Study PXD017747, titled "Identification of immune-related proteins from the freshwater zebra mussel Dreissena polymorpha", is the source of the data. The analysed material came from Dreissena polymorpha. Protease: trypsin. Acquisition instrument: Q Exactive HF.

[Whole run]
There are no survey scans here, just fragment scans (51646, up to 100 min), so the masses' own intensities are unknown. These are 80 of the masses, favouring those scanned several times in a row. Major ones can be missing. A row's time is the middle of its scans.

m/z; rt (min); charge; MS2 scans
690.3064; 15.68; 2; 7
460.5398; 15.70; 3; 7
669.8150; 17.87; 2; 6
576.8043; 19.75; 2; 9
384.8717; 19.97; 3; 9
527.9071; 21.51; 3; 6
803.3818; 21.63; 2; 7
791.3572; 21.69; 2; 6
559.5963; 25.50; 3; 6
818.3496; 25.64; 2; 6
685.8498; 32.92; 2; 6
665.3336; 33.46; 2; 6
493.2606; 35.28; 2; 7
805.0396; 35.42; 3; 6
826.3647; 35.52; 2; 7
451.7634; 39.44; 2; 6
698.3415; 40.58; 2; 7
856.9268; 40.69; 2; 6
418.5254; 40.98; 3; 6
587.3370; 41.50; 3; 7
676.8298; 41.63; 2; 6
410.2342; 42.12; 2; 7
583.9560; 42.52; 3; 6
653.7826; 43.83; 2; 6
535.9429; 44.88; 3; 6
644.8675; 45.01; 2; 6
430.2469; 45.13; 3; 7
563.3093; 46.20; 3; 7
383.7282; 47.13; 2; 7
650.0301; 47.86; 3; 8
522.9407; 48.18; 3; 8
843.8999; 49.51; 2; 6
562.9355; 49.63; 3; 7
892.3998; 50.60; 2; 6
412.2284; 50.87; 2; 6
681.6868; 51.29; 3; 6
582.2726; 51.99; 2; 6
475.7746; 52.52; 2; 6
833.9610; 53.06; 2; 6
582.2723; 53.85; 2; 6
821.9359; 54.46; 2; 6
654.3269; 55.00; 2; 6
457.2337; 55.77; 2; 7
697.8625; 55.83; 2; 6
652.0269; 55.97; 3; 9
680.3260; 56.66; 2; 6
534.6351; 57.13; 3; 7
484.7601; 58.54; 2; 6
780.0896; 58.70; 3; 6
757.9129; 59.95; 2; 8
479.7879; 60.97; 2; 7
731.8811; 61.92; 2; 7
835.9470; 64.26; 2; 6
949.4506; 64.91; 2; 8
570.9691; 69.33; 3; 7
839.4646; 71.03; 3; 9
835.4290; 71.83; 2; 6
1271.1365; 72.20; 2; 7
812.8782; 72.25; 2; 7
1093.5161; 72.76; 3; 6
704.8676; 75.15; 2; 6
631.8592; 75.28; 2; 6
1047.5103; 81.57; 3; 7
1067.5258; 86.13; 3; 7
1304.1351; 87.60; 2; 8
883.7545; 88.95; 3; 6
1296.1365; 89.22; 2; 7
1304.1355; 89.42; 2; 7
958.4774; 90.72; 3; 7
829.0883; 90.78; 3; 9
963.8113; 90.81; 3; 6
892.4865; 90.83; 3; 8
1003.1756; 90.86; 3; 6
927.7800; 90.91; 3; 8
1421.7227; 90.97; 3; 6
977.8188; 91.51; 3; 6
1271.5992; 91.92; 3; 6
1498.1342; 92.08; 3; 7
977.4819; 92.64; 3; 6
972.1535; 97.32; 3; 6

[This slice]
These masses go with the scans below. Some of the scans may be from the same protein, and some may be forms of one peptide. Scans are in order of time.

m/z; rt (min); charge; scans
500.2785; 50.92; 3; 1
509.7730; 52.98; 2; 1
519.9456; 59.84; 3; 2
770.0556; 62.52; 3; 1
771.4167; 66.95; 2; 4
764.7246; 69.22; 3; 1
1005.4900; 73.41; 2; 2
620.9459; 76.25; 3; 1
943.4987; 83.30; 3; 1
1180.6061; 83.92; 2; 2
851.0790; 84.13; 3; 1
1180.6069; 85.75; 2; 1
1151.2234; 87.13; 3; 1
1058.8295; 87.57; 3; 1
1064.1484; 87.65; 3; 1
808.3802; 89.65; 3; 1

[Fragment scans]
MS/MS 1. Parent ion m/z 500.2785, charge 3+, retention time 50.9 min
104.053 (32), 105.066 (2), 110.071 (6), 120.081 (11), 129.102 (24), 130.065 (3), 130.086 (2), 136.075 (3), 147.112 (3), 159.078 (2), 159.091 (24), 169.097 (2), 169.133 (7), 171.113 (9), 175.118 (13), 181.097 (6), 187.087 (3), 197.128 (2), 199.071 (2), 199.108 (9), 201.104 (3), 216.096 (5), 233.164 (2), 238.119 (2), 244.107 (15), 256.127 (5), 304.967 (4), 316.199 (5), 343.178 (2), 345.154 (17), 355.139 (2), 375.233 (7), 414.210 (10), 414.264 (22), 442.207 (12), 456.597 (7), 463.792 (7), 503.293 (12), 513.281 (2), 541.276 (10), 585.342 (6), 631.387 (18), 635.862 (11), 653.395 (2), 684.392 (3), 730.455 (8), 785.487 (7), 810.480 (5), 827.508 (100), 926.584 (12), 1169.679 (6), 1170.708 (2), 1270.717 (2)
Call: MPTGWVPVKQSLR [0.99]
Protein: Alpha-2-macroglobulin (DPMN_107739, A0A9D4K7I7)
Matched peaks: 104.053 -> immonium M, 159.078 -> int(TG), 159.091 -> immonium W, 169.133 -> int(VP-CO), 171.113 -> int(PT-CO), 175.118 -> y1, 181.097 -> int(PT-H2O), 197.128 -> int(VP), 199.108 -> int(PT), 201.104 -> a2, 216.096 -> int(QS), 238.119 -> int(PTG-H2O), 244.107 -> int(GW), 256.127 -> int(PTG), 316.199 -> y5 2+, 343.178 -> int(GWV), 345.154 -> int(TGW), 375.233 -> y3, 442.207 -> int(PTGW), 456.597 -> y12 3+, 463.792 -> y8 2+, 503.293 -> y4, 541.276 -> int(PTGWV), 585.342 -> y10 2+, 631.387 -> y5, 635.862 -> y11 2+, 653.395 -> int(PVKQSL), 684.392 -> y12 2+, 730.455 -> y6, 810.480 -> y7-NH3, 827.508 -> y7, 926.584 -> y8, 1169.679 -> y10, 1270.717 -> y11

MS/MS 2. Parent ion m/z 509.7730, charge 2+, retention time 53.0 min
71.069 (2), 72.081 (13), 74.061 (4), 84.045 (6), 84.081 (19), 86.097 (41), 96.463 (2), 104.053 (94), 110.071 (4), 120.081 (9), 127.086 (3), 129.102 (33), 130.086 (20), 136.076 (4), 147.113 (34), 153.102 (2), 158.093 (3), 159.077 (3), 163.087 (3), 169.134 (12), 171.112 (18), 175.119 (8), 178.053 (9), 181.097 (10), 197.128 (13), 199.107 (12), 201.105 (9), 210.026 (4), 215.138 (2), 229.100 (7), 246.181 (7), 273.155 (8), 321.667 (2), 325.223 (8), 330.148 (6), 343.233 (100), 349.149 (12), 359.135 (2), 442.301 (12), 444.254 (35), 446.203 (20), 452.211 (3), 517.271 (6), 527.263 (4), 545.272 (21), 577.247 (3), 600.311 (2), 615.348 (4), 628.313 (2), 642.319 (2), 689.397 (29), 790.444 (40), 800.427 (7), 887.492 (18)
Relative to scan 1, the neutral mass is about 480.28 Da lighter. Shifted by that mass, divided by the ion's charge: scan 1's y10 to 689.397 (y6 here), y11 to 790.444 (y7 here), y12 2+ to 444.254 (y8 2+ here).
Call: MPTGW(kyn)VPVK [0.90]
Protein: Alpha-2-macroglobulin (DPMN_107739, A0A9D4K7I7)
Matched peaks: 72.081 -> immonium V, 74.061 -> immonium T, 84.081 -> immonium K-NH3, 104.053 -> immonium M, 129.102 -> y1-H2O, 130.086 -> y1-NH3, 147.113 -> y1, 159.077 -> int(TG), 169.134 -> int(VP-CO), 171.112 -> int(PT-CO), 181.097 -> int(PT-H2O), 197.128 -> int(VP), 199.107 -> int(PT), 201.105 -> a2, 229.100 -> b2, 246.181 -> y2, 325.223 -> y3-H2O, 330.148 -> b3, 343.233 -> y3, 349.149 -> int(TGW(kyn)), 442.301 -> y4, 444.254 -> y8 2+, 446.203 -> int(PTGW(kyn)), 545.272 -> int(PTGW(kyn)V), 577.247 -> b5, 615.348 -> y5-NH3, 642.319 -> int(PTGW(kyn)VP), 689.397 -> y6, 790.444 -> y7, 887.492 -> y8

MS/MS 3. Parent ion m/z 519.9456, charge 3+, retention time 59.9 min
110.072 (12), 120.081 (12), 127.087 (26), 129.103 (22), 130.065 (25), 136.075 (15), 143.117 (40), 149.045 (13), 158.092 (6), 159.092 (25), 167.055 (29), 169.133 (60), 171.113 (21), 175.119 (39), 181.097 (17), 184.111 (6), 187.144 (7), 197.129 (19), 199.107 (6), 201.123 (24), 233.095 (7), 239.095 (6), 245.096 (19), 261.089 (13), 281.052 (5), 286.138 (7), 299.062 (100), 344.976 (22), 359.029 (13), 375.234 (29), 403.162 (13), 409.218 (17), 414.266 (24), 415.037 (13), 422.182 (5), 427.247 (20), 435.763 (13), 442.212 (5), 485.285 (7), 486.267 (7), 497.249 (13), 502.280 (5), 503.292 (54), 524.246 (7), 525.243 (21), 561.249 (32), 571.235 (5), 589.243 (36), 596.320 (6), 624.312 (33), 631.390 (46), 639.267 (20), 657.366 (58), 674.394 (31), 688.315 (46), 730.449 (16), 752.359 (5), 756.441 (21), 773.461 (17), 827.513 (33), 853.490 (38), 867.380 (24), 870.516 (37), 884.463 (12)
Against scan 1, the neutral mass is about 59.00 Da heavier. Recurring here: that scan's y1, y3 and y4.
Call: M(ox)PTGWVPVK(carb)QSLR [0.90]
Protein: Alpha-2-macroglobulin (DPMN_107739, A0A9D4K7I7)
Matched peaks: 158.092 -> y1-NH3, 159.092 -> immonium W, 175.119 -> y1, 181.097 -> b2-CH4SO, 245.096 -> b2, 375.234 -> y3, 403.162 -> b4, 427.247 -> y7-NH3 2+, 435.763 -> y7 2+, 485.285 -> y4-H2O, 486.267 -> y4-NH3, 503.292 -> y4, 525.243 -> b5-CH4SO, 561.249 -> a5, 571.235 -> b5-H2O, 589.243 -> b5, 624.312 -> b6-CH4SO, 657.366 -> y11 2+, 674.394 -> y5, 688.315 -> b6, 756.441 -> y6-NH3, 773.461 -> y6, 853.490 -> y7-NH3, 870.516 -> y7

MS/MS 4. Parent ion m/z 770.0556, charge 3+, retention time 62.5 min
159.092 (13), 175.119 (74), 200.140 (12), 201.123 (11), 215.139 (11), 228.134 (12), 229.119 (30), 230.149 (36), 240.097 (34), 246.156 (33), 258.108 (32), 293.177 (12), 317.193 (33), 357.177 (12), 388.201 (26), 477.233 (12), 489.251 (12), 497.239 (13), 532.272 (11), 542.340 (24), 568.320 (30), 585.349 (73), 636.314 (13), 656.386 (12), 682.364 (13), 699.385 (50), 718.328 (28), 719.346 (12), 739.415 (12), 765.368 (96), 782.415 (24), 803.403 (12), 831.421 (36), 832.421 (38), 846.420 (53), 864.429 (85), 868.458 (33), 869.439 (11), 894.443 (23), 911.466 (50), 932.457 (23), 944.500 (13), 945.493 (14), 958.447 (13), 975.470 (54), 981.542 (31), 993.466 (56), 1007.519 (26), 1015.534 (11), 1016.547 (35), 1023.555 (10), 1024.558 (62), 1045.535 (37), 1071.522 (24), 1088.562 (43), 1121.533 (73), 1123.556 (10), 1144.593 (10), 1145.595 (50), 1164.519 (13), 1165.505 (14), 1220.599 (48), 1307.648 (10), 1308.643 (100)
Call: KC(cam)VTFEVEQVIEM(ox)NPK(carb)AAR [0.90]
Protein: Alpha-2-macroglobulin (DPMN_107739, A0A9D4K7I7)
Matched peaks: 175.119 -> y1, 200.140 -> int(QV-CO), 201.123 -> int(VT), 228.134 -> int(QV), 229.119 -> int(EV), 240.097 -> int(EQ-H2O), 246.156 -> y2, 258.108 -> int(EQ), 293.177 -> y5 2+, 317.193 -> y3, 357.177 -> int(VEQ), 388.201 -> b3, 477.233 -> int(VTFE), 489.251 -> b4, 497.239 -> b8 2+, 568.320 -> y5-NH3, 585.349 -> y5, 636.314 -> b5, 682.364 -> y6-NH3, 699.385 -> y6, 765.368 -> b6, 846.420 -> y7, 864.429 -> b7, 911.466 -> y8-CH4SO, 958.447 -> y8-NH3, 975.470 -> y8, 993.466 -> b8, 1024.558 -> y9-CH4SO, 1071.522 -> y9-NH3, 1088.562 -> y9, 1121.533 -> b9, 1220.599 -> b10

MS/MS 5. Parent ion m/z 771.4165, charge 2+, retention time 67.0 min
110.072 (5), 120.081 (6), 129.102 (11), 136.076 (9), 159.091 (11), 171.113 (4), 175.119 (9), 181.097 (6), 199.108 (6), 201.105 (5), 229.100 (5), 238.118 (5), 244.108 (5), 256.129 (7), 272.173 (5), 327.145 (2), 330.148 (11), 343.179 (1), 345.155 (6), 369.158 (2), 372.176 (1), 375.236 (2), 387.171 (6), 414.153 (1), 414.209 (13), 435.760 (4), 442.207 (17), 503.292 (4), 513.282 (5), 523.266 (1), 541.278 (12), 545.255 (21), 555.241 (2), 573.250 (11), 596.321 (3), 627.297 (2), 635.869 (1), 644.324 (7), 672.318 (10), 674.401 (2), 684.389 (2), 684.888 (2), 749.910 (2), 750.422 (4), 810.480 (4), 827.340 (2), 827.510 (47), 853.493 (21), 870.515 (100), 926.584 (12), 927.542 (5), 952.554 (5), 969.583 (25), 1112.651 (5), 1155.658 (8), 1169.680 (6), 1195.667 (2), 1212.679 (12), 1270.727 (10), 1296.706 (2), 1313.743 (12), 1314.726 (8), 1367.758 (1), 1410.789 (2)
Compared with scan 3, the neutral mass is about 16.00 Da lighter. Shared peaks include that scan's y1, y3, y4, y5, y7 and y7 2+. Moved by the same mass: that scan's b2 to 229.100, b4 to 387.171, b5 to 573.250, b6 to 672.318.
Call: MPTGWVPVK(carb)QSLR [0.90]
Protein: Alpha-2-macroglobulin (DPMN_107739, A0A9D4K7I7)
Matched peaks: 159.091 -> immonium W, 171.113 -> int(PT-CO), 175.119 -> y1, 181.097 -> int(PT-H2O), 199.108 -> int(PT), 201.105 -> a2, 229.100 -> b2, 238.118 -> int(PTG-H2O), 244.108 -> int(GW), 256.129 -> int(PTG), 327.145 -> int(TGW-H2O), 330.148 -> b3, 343.179 -> int(GWV), 345.155 -> int(TGW), 369.158 -> b4-H2O, 375.236 -> y3, 387.171 -> b4, 435.760 -> y7 2+, 442.207 -> int(PTGW), 503.292 -> y4, 541.278 -> int(PTGWV), 545.255 -> a5, 555.241 -> b5-H2O, 573.250 -> b5, 644.324 -> a6, 672.318 -> b6, 674.401 -> y5, 853.493 -> y7-NH3, 870.515 -> y7, 952.554 -> y8-NH3, 969.583 -> y8, 1155.658 -> y9, 1195.667 -> y10-NH3, 1212.679 -> y10, 1296.706 -> y11-NH3, 1313.743 -> y11, 1410.789 -> y12

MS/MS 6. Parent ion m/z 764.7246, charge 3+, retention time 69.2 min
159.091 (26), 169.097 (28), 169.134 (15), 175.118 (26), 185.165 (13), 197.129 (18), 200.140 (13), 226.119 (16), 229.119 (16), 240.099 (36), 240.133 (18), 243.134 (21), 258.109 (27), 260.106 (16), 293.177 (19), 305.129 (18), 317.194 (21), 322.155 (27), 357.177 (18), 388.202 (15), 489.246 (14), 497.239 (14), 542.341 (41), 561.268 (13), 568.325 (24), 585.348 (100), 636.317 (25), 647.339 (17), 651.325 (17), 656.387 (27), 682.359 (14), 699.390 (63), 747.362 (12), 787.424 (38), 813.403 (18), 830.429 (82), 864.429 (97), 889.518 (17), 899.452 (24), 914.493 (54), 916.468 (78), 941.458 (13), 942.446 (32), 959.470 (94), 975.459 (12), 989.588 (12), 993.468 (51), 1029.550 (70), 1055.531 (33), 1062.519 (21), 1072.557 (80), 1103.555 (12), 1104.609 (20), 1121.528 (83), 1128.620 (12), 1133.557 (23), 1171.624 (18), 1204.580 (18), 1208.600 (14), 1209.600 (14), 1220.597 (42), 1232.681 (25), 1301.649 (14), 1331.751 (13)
Compared with scan 4, the neutral mass is about 15.99 Da lighter. Recurring here: scan 4's b8 2+, b9, b10, y1, y3, y5, y5 2+ and y6. Shifted by that mass: scan 4's y7 to 830.429, y8 to 959.470, y9 to 1072.557.
Call: KC(cam)VTFEVEQVIEMNPK(carb)AAR [0.90]
Protein: Alpha-2-macroglobulin (DPMN_107739, A0A9D4K7I7)
Matched peaks: 175.118 -> y1, 229.119 -> int(EV), 240.099 -> int(EQ-H2O), 243.134 -> int(IE), 258.109 -> int(EQ), 260.106 -> int(C(cam)V), 293.177 -> y5 2+, 317.194 -> y3, 357.177 -> int(VEQ), 388.202 -> b3, 489.246 -> b4, 497.239 -> b8 2+, 561.268 -> b9 2+, 568.325 -> y5-NH3, 585.348 -> y5, 636.317 -> b5, 682.359 -> y6-NH3, 699.390 -> y6, 813.403 -> y7-NH3, 830.429 -> y7, 864.429 -> b7, 941.458 -> y8-H2O, 942.446 -> y8-NH3, 959.470 -> y8, 975.459 -> b8-H2O, 993.468 -> b8, 1055.531 -> y9-NH3, 1072.557 -> y9, 1121.528 -> b9, 1171.624 -> y10, 1220.597 -> b10

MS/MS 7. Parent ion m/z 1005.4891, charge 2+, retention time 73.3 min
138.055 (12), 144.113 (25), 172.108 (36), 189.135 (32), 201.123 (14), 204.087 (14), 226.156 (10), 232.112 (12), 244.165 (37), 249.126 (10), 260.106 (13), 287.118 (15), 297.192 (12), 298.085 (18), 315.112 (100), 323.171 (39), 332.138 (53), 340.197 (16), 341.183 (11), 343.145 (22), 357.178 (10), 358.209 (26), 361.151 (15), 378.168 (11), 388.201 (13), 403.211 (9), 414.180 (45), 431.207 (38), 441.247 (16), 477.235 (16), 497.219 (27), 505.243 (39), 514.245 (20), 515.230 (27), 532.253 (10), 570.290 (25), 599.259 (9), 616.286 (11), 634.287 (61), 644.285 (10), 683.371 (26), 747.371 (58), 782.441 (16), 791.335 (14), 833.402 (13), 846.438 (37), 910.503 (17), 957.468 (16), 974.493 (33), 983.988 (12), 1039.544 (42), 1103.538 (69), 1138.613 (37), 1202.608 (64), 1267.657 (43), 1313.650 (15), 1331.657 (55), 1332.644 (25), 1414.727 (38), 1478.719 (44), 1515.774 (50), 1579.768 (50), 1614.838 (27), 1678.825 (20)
Call: (carb)-KC(cam)VTFEVEQVIEM(ox)NPK [0.75] or K(carb)C(cam)VTFEVEQVIEM(ox)NPK [0.10]
The peaks do not settle the modification site.
Protein: Alpha-2-macroglobulin (DPMN_107739, A0A9D4K7I7)
Matched peaks for the first candidate: 144.113 -> a1, 172.108 -> b1, 201.123 -> int(VT), 226.156 -> y2-H2O, 232.112 -> int(C(cam)V-CO), 244.165 -> y2, 249.126 -> int(TF), 260.106 -> int(C(cam)V), 315.112 -> b2-NH3, 332.138 -> b2, 340.197 -> y3-H2O, 341.183 -> y3-NH3, 343.145 -> int(C(cam)VT-H2O), 357.178 -> int(VEQ), 358.209 -> y3, 361.151 -> int(C(cam)VT), 378.168 -> int(TFE), 403.211 -> a3, 414.180 -> b3-NH3, 431.207 -> b3, 441.247 -> y4-CH4SO, 477.235 -> int(VTFE), 505.243 -> y4, 514.245 -> b4-H2O, 515.230 -> b4-NH3, 532.253 -> b4, 570.290 -> y5-CH4SO, 634.287 -> y5, 683.371 -> y6-CH4SO, 747.371 -> y6, 782.441 -> y7-CH4SO, 791.335 -> b6-NH3, 846.438 -> y7, 910.503 -> y8-CH4SO, 957.468 -> y8-NH3, 974.493 -> y8, 1039.544 -> y9-CH4SO, 1103.538 -> y9, 1138.613 -> y10-CH4SO, 1202.608 -> y10, 1267.657 -> y11-CH4SO, 1313.650 -> y11-H2O, 1331.657 -> y11, 1414.727 -> y12-CH4SO, 1478.719 -> y12, 1515.774 -> y13-CH4SO, 1579.768 -> y13, 1614.838 -> y14-CH4SO, 1678.825 -> y14

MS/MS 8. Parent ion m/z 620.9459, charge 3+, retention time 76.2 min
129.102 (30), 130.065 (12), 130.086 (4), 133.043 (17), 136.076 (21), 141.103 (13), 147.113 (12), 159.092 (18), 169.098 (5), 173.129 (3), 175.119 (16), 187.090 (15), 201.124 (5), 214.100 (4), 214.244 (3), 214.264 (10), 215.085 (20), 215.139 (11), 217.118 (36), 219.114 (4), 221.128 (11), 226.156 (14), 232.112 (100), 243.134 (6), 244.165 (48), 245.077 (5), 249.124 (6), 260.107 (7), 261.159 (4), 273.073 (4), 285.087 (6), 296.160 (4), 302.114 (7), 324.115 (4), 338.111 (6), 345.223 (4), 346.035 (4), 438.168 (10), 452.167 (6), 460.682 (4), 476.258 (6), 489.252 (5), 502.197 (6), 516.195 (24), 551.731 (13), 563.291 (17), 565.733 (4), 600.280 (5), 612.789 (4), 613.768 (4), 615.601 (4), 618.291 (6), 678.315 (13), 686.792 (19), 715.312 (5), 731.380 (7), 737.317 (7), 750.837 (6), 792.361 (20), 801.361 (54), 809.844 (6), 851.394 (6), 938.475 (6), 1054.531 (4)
Call: C(cam)VTFEVEQVIEMNPK + a calcium ion in place of two protons (+37.947 Da) (site open) [0.90]
Protein: Alpha-2-macroglobulin (DPMN_107739, A0A9D4K7I7)
Matched peaks: 129.102 -> y1-H2O, 130.086 -> y1-NH3, 133.043 -> a1, 147.113 -> y1, 226.156 -> y2-H2O, 232.112 -> a2, 244.165 -> y2, 260.107 -> b2, 489.252 -> y4, 600.280 -> y5-H2O, 612.789 -> y10 2+, 618.291 -> y5, 731.380 -> y6, 750.837 -> y12 2+, 792.361 -> y13-H2O 2+, 801.361 -> y13 2+

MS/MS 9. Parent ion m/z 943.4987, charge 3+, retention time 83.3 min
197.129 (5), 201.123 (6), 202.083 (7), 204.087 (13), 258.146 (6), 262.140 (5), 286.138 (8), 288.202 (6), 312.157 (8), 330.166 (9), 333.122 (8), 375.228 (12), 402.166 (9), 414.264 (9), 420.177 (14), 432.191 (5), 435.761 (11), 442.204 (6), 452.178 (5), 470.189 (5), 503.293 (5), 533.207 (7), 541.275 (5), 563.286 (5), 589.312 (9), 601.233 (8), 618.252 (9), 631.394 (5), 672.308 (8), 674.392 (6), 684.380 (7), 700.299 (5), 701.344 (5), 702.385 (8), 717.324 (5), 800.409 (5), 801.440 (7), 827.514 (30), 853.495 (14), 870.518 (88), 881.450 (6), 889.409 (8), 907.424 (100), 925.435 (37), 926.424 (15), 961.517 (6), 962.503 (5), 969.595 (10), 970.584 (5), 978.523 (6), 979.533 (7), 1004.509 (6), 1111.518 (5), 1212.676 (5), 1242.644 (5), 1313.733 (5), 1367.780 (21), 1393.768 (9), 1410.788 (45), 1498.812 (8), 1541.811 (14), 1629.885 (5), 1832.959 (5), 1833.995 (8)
Compared with scan 5, this peptide measures about 1286.66 Da heavier. Recurring here: that scan's y4, y5, y7, y7 2+, y8, y10, y11 and y12.
Call: DGISNMVISEIKMPTGWVPVK(carb)QSLR [0.90]
Protein: Alpha-2-macroglobulin (DPMN_107739, A0A9D4K7I7)
Matched peaks: 258.146 -> a3, 286.138 -> b3, 288.202 -> y2, 312.157 -> int(ISE-H2O), 330.166 -> int(ISE), 333.122 -> int(SNM), 375.228 -> y3, 432.191 -> int(SNMV), 435.761 -> y7 2+, 470.189 -> b5-NH3, 503.293 -> y4, 541.275 -> int(PTGWV), 601.233 -> b6-NH3, 618.252 -> b6, 674.392 -> y5, 700.299 -> b7-NH3, 701.344 -> b13-NH3 2+, 717.324 -> b7, 853.495 -> y7-NH3, 870.518 -> y7, 969.595 -> y8, 1212.676 -> y10, 1313.733 -> y11, 1393.768 -> y12-NH3, 1410.788 -> y12, 1541.811 -> y13

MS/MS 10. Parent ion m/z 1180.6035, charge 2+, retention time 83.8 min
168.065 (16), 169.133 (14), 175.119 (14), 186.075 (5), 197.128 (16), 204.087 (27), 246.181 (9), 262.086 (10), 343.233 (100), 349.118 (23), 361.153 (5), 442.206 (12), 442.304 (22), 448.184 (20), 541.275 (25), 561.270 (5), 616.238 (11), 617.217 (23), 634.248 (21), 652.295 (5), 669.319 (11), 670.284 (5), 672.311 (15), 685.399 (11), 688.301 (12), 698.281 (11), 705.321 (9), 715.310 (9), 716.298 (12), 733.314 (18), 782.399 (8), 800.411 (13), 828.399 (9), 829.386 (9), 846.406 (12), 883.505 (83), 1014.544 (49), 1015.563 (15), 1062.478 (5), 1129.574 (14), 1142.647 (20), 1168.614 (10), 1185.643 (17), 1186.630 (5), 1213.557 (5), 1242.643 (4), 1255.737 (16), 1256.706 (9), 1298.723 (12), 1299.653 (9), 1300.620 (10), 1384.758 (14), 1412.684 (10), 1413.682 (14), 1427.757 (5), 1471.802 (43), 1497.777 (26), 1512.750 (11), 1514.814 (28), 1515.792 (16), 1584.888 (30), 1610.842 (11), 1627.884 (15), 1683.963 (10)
Compared with scan 2, the neutral mass is about 1341.66 Da heavier. The peaks in common include that scan's y2, y3 and y4.
Call: DGISNM(ox)VISEIK(carb)MPTGWVPVK [0.90]
Protein: Alpha-2-macroglobulin (DPMN_107739, A0A9D4K7I7)
Matched peaks: 169.133 -> int(VP-CO), 197.128 -> int(VP), 246.181 -> y2, 262.086 -> int(NM(ox)), 343.233 -> y3, 349.118 -> int(SNM(ox)), 361.153 -> int(NM(ox)V), 442.206 -> int(PTGW), 442.304 -> y4, 448.184 -> int(SNM(ox)V), 541.275 -> int(PTGWV), 616.238 -> b6-H2O, 617.217 -> b6-NH3, 634.248 -> b6, 669.319 -> b7-CH4SO, 685.399 -> y6, 705.321 -> a7, 715.310 -> b7-H2O, 716.298 -> b7-NH3, 733.314 -> b7, 782.399 -> b8-CH4SO, 828.399 -> b8-H2O, 829.386 -> b8-NH3, 846.406 -> b8, 883.505 -> y8, 1014.544 -> y9, 1062.478 -> b10, 1168.614 -> y10-NH3, 1185.643 -> y10, 1298.723 -> y11, 1427.757 -> y12, 1497.777 -> y13-NH3, 1514.814 -> y13, 1610.842 -> y14-NH3, 1627.884 -> y14

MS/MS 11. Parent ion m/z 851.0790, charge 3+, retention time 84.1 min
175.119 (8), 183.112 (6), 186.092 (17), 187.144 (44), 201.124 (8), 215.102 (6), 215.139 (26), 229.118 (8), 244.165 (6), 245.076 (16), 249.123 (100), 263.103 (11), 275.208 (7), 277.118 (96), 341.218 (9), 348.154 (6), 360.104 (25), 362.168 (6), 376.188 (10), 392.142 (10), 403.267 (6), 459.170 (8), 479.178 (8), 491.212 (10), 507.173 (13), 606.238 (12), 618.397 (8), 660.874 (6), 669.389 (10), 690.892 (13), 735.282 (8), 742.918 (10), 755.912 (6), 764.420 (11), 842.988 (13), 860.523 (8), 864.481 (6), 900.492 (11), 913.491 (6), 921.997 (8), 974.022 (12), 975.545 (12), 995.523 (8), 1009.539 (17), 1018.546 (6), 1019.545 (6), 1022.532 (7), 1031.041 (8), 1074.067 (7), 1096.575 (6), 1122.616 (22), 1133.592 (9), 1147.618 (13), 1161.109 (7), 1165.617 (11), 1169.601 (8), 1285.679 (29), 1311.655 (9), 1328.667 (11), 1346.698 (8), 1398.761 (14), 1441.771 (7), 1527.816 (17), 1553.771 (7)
Call: unidentified

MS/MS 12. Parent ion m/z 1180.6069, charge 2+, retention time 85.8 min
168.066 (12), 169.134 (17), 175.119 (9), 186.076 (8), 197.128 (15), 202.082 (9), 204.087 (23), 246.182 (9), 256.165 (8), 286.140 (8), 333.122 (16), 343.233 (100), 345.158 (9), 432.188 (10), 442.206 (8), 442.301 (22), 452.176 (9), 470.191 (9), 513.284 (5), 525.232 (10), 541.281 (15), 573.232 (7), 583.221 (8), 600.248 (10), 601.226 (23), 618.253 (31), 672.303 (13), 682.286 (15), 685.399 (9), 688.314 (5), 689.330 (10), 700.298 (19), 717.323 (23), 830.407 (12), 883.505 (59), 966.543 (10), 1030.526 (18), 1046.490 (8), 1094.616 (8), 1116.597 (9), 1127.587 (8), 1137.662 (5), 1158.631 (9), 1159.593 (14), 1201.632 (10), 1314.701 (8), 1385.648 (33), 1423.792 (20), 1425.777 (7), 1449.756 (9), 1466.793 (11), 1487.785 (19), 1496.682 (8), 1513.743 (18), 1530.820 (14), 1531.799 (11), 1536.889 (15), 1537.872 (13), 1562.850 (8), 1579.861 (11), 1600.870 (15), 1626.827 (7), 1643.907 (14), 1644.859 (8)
Same precursor as scan 10, but 2 min later. A modification may sit on another residue here, which would move the fragments between the two sites. The peaks in common include that scan's y2, y3, y4, y6 and y8.
Call: DGISNMVISEIK(carb)M(ox)PTGWVPVK [0.90]
Protein: Alpha-2-macroglobulin (DPMN_107739, A0A9D4K7I7)
Matched peaks: 169.134 -> int(VP-CO), 197.128 -> int(VP), 202.082 -> int(SN), 246.182 -> y2, 286.140 -> b3, 333.122 -> int(SNM), 343.233 -> y3, 345.158 -> int(NMV), 432.188 -> int(SNMV), 442.206 -> int(PTGW), 442.301 -> y4, 470.191 -> b5-NH3, 600.248 -> b6-H2O, 601.226 -> b6-NH3, 618.253 -> b6, 685.399 -> y6, 689.330 -> a7, 700.298 -> b7-NH3, 717.323 -> b7, 830.407 -> b8, 883.505 -> y8, 966.543 -> y9-CH4SO, 1030.526 -> y9, 1046.490 -> b10, 1201.632 -> y10, 1314.701 -> y11, 1425.777 -> y12-H2O, 1466.793 -> y13-CH4SO, 1513.743 -> y13-NH3, 1530.820 -> y13, 1626.827 -> y14-NH3, 1643.907 -> y14

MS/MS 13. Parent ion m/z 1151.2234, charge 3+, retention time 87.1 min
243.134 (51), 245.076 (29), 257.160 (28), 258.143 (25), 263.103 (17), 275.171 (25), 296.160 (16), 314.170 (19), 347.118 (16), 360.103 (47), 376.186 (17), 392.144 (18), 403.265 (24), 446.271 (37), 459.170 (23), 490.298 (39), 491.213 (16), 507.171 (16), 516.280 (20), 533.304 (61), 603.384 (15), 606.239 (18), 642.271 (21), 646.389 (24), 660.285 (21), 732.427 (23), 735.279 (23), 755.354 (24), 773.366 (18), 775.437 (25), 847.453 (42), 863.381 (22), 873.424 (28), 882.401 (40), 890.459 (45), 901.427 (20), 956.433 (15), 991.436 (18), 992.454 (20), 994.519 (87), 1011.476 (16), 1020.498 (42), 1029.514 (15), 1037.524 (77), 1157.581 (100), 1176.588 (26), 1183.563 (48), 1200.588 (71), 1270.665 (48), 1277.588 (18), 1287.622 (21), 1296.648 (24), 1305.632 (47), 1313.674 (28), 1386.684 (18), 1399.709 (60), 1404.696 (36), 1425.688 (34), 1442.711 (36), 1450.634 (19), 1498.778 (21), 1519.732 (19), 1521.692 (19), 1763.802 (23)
Call: ELASSGDIQKFEVDEDFVELYFDELSK(carb)QK [0.90]
Protein: Alpha-2-macroglobulin (DPMN_107739, A0A9D4K7I7)
Matched peaks: 243.134 -> b2, 245.076 -> int(DE), 257.160 -> y2-H2O, 258.143 -> y2-NH3, 263.103 -> int(DF), 275.171 -> y2, 296.160 -> b3-H2O, 314.170 -> b3, 347.118 -> int(SSGD), 360.103 -> int(DED), 376.186 -> int(FEV), 392.144 -> int(EDF), 446.271 -> y3, 459.170 -> int(VDED), 491.213 -> int(FEVD), 507.171 -> int(DEDF), 516.280 -> y4-NH3, 533.304 -> y4, 642.271 -> b7-H2O, 646.389 -> y5, 660.285 -> b7, 755.354 -> b8-H2O, 773.366 -> b8, 775.437 -> y6, 873.424 -> y7-NH3, 882.401 -> b16 2+, 890.459 -> y7, 901.427 -> b9, 1020.498 -> y8-NH3, 1029.514 -> b10, 1037.524 -> y8, 1176.588 -> b11, 1183.563 -> y9-NH3, 1200.588 -> y9, 1287.622 -> b12-H2O, 1296.648 -> y10-NH3, 1305.632 -> b12, 1313.674 -> y10, 1386.684 -> b13-H2O, 1404.696 -> b13, 1425.688 -> y11-NH3, 1442.711 -> y11, 1519.732 -> b14, 1763.802 -> b16

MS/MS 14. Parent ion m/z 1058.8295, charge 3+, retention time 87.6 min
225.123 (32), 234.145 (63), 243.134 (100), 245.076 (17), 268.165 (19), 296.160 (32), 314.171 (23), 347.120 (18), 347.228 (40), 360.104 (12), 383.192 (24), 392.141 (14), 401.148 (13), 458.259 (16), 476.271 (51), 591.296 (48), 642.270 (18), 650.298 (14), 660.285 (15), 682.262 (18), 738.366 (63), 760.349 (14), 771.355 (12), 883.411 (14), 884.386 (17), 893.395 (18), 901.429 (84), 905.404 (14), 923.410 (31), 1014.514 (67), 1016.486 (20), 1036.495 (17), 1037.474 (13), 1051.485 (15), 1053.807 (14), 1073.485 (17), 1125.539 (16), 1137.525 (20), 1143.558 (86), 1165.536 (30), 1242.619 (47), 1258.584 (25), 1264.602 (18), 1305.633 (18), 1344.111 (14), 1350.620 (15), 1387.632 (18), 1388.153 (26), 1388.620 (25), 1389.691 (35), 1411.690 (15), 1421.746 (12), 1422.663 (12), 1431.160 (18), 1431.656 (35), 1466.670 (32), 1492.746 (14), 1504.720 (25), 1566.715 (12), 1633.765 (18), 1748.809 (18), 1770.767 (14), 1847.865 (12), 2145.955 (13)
Call: no peptide assigned

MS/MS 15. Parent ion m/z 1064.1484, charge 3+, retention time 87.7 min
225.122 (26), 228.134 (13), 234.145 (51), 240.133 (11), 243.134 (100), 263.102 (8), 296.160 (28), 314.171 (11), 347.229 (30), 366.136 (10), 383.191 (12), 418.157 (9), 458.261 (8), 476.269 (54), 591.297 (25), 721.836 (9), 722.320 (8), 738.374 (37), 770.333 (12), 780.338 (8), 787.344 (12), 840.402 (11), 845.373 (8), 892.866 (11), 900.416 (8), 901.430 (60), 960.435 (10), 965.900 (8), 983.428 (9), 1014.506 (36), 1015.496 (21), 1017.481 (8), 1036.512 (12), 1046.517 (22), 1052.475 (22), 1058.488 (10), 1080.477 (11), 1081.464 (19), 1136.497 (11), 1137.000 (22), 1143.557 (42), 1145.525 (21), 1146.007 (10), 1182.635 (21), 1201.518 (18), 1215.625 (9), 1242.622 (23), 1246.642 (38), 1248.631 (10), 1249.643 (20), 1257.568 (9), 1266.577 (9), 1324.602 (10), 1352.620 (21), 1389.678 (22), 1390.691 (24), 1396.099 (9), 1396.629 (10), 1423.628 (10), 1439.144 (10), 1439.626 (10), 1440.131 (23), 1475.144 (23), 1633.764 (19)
Compared with scan 13, this peptide measures about 261.22 Da lighter. Shared peaks include scan 13's b2, b3 and b9.
Call: ELASSGDIQKFEVDEDFVELYFDELSK, carrying a calcium ion in place of two protons (+37.947 Da) at an undetermined site [0.90]
Protein: Alpha-2-macroglobulin (DPMN_107739, A0A9D4K7I7)
Matched peaks: 225.122 -> b2-H2O, 234.145 -> y2, 243.134 -> b2, 263.102 -> int(DF), 296.160 -> b3-H2O, 314.171 -> b3, 347.229 -> y3, 383.191 -> b4-H2O, 458.261 -> y4-H2O, 476.269 -> y4, 591.297 -> y5, 721.836 -> b13 2+, 738.374 -> y6, 770.333 -> b14-H2O 2+, 892.866 -> b16-NH3 2+, 901.430 -> b9, 965.900 -> b17-H2O 2+, 1014.506 -> y8, 1058.488 -> precursor-NH3 3+, 1081.464 -> y17 2+, 1136.497 -> b20-H2O 2+, 1137.000 -> b20-NH3 2+, 1143.557 -> y9, 1145.525 -> b20 2+, 1242.622 -> y10, 1257.568 -> y20-NH3 2+, 1389.678 -> y11, 1390.691 -> y11 13C, 1439.144 -> y24 2+, 1633.764 -> y13

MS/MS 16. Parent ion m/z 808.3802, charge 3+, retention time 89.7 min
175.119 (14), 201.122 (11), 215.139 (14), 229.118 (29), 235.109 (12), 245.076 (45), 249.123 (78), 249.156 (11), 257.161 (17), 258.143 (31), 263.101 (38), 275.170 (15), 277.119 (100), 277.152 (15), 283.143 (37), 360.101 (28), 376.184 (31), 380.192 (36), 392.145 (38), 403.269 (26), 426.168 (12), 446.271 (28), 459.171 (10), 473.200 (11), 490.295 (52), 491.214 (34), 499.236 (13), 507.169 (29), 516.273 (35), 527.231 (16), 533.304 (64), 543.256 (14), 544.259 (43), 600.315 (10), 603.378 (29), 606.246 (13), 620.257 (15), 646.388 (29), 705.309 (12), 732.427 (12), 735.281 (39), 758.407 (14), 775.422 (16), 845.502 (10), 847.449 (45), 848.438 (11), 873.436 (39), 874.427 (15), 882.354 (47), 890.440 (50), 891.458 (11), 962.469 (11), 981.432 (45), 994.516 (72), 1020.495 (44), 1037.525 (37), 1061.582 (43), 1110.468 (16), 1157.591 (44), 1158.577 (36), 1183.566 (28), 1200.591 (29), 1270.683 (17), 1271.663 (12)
Compared with scan 13, the neutral mass is about 1028.53 Da lighter. Shared peaks include that scan's y2, y3, y4, y5, y6, y8 and y9. Shifted by that mass: that scan's b14 to 491.214 (b4 here), b16 to 735.281 (b6 here).
Call: FEVDEDFVELYFDELSK(carb)QK [0.90]
Protein: Alpha-2-macroglobulin (DPMN_107739, A0A9D4K7I7)
Matched peaks: 201.122 -> int(LS), 229.118 -> int(EV), 235.109 -> int(DF-CO), 245.076 -> int(DE), 249.123 -> a2, 257.161 -> y2-H2O, 258.143 -> y2-NH3, 263.101 -> int(DF), 275.170 -> y2, 277.119 -> b2, 277.152 -> int(LY), 360.101 -> int(DED), 376.184 -> b3, 392.145 -> int(EDF), 426.168 -> int(YFD), 446.271 -> y3, 459.171 -> int(VDED), 473.200 -> b4-H2O, 491.214 -> b4, 507.169 -> int(DEDF), 516.273 -> y4-NH3, 533.304 -> y4, 620.257 -> b5, 646.388 -> y5, 735.281 -> b6, 758.407 -> y6-NH3, 775.422 -> y6, 873.436 -> y7-NH3, 882.354 -> b7, 981.432 -> b8, 1020.495 -> y8-NH3, 1037.525 -> y8, 1110.468 -> b9, 1183.566 -> y9-NH3, 1200.591 -> y9

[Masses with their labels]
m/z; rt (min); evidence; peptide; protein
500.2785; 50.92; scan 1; MPTGWVPVKQSLR; Alpha-2-macroglobulin (A0A9D4K7I7)
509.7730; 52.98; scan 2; MPTGW(kyn)VPVK; Alpha-2-macroglobulin (A0A9D4K7I7)
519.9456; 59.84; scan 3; M(ox)PTGWVPVK(carb)QSLR; Alpha-2-macroglobulin (A0A9D4K7I7)
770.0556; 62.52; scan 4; KC(cam)VTFEVEQVIEM(ox)NPK(carb)AAR; Alpha-2-macroglobulin (A0A9D4K7I7)
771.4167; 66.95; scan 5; MPTGWVPVK(carb)QSLR; Alpha-2-macroglobulin (A0A9D4K7I7)
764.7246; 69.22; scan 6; KC(cam)VTFEVEQVIEMNPK(carb)AAR; Alpha-2-macroglobulin (A0A9D4K7I7)
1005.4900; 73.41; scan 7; (carb)-KC(cam)VTFEVEQVIEM(ox)NPK (site uncertain); Alpha-2-macroglobulin (A0A9D4K7I7)
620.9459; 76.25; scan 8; C(cam)VTFEVEQVIEMNPK plus a calcium ion in place of two protons (+37.947 Da), site not determined; Alpha-2-macroglobulin (A0A9D4K7I7)
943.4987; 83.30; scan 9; DGISNMVISEIKMPTGWVPVK(carb)QSLR; Alpha-2-macroglobulin (A0A9D4K7I7)
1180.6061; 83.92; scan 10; DGISNM(ox)VISEIK(carb)MPTGWVPVK; Alpha-2-macroglobulin (A0A9D4K7I7)
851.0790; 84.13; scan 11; unknown; -
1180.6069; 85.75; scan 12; DGISNMVISEIK(carb)M(ox)PTGWVPVK; Alpha-2-macroglobulin (A0A9D4K7I7)
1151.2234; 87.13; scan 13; ELASSGDIQKFEVDEDFVELYFDELSK(carb)QK; Alpha-2-macroglobulin (A0A9D4K7I7)
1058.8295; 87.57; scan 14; unknown; -
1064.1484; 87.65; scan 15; ELASSGDIQKFEVDEDFVELYFDELSK, carrying a calcium ion in place of two protons (+37.947 Da) at an undetermined site; Alpha-2-macroglobulin (A0A9D4K7I7)
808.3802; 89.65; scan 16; FEVDEDFVELYFDELSK(carb)QK; Alpha-2-macroglobulin (A0A9D4K7I7)

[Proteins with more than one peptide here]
- Scans 1, 2, 3, 4, 5, 6, 7, 8, 9, 10, 12, 13, 15 and 16: 10 peptides of Alpha-2-macroglobulin (DPMN_107739, A0A9D4K7I7). These scans cover residues 1509-1581 of its 1786 residues.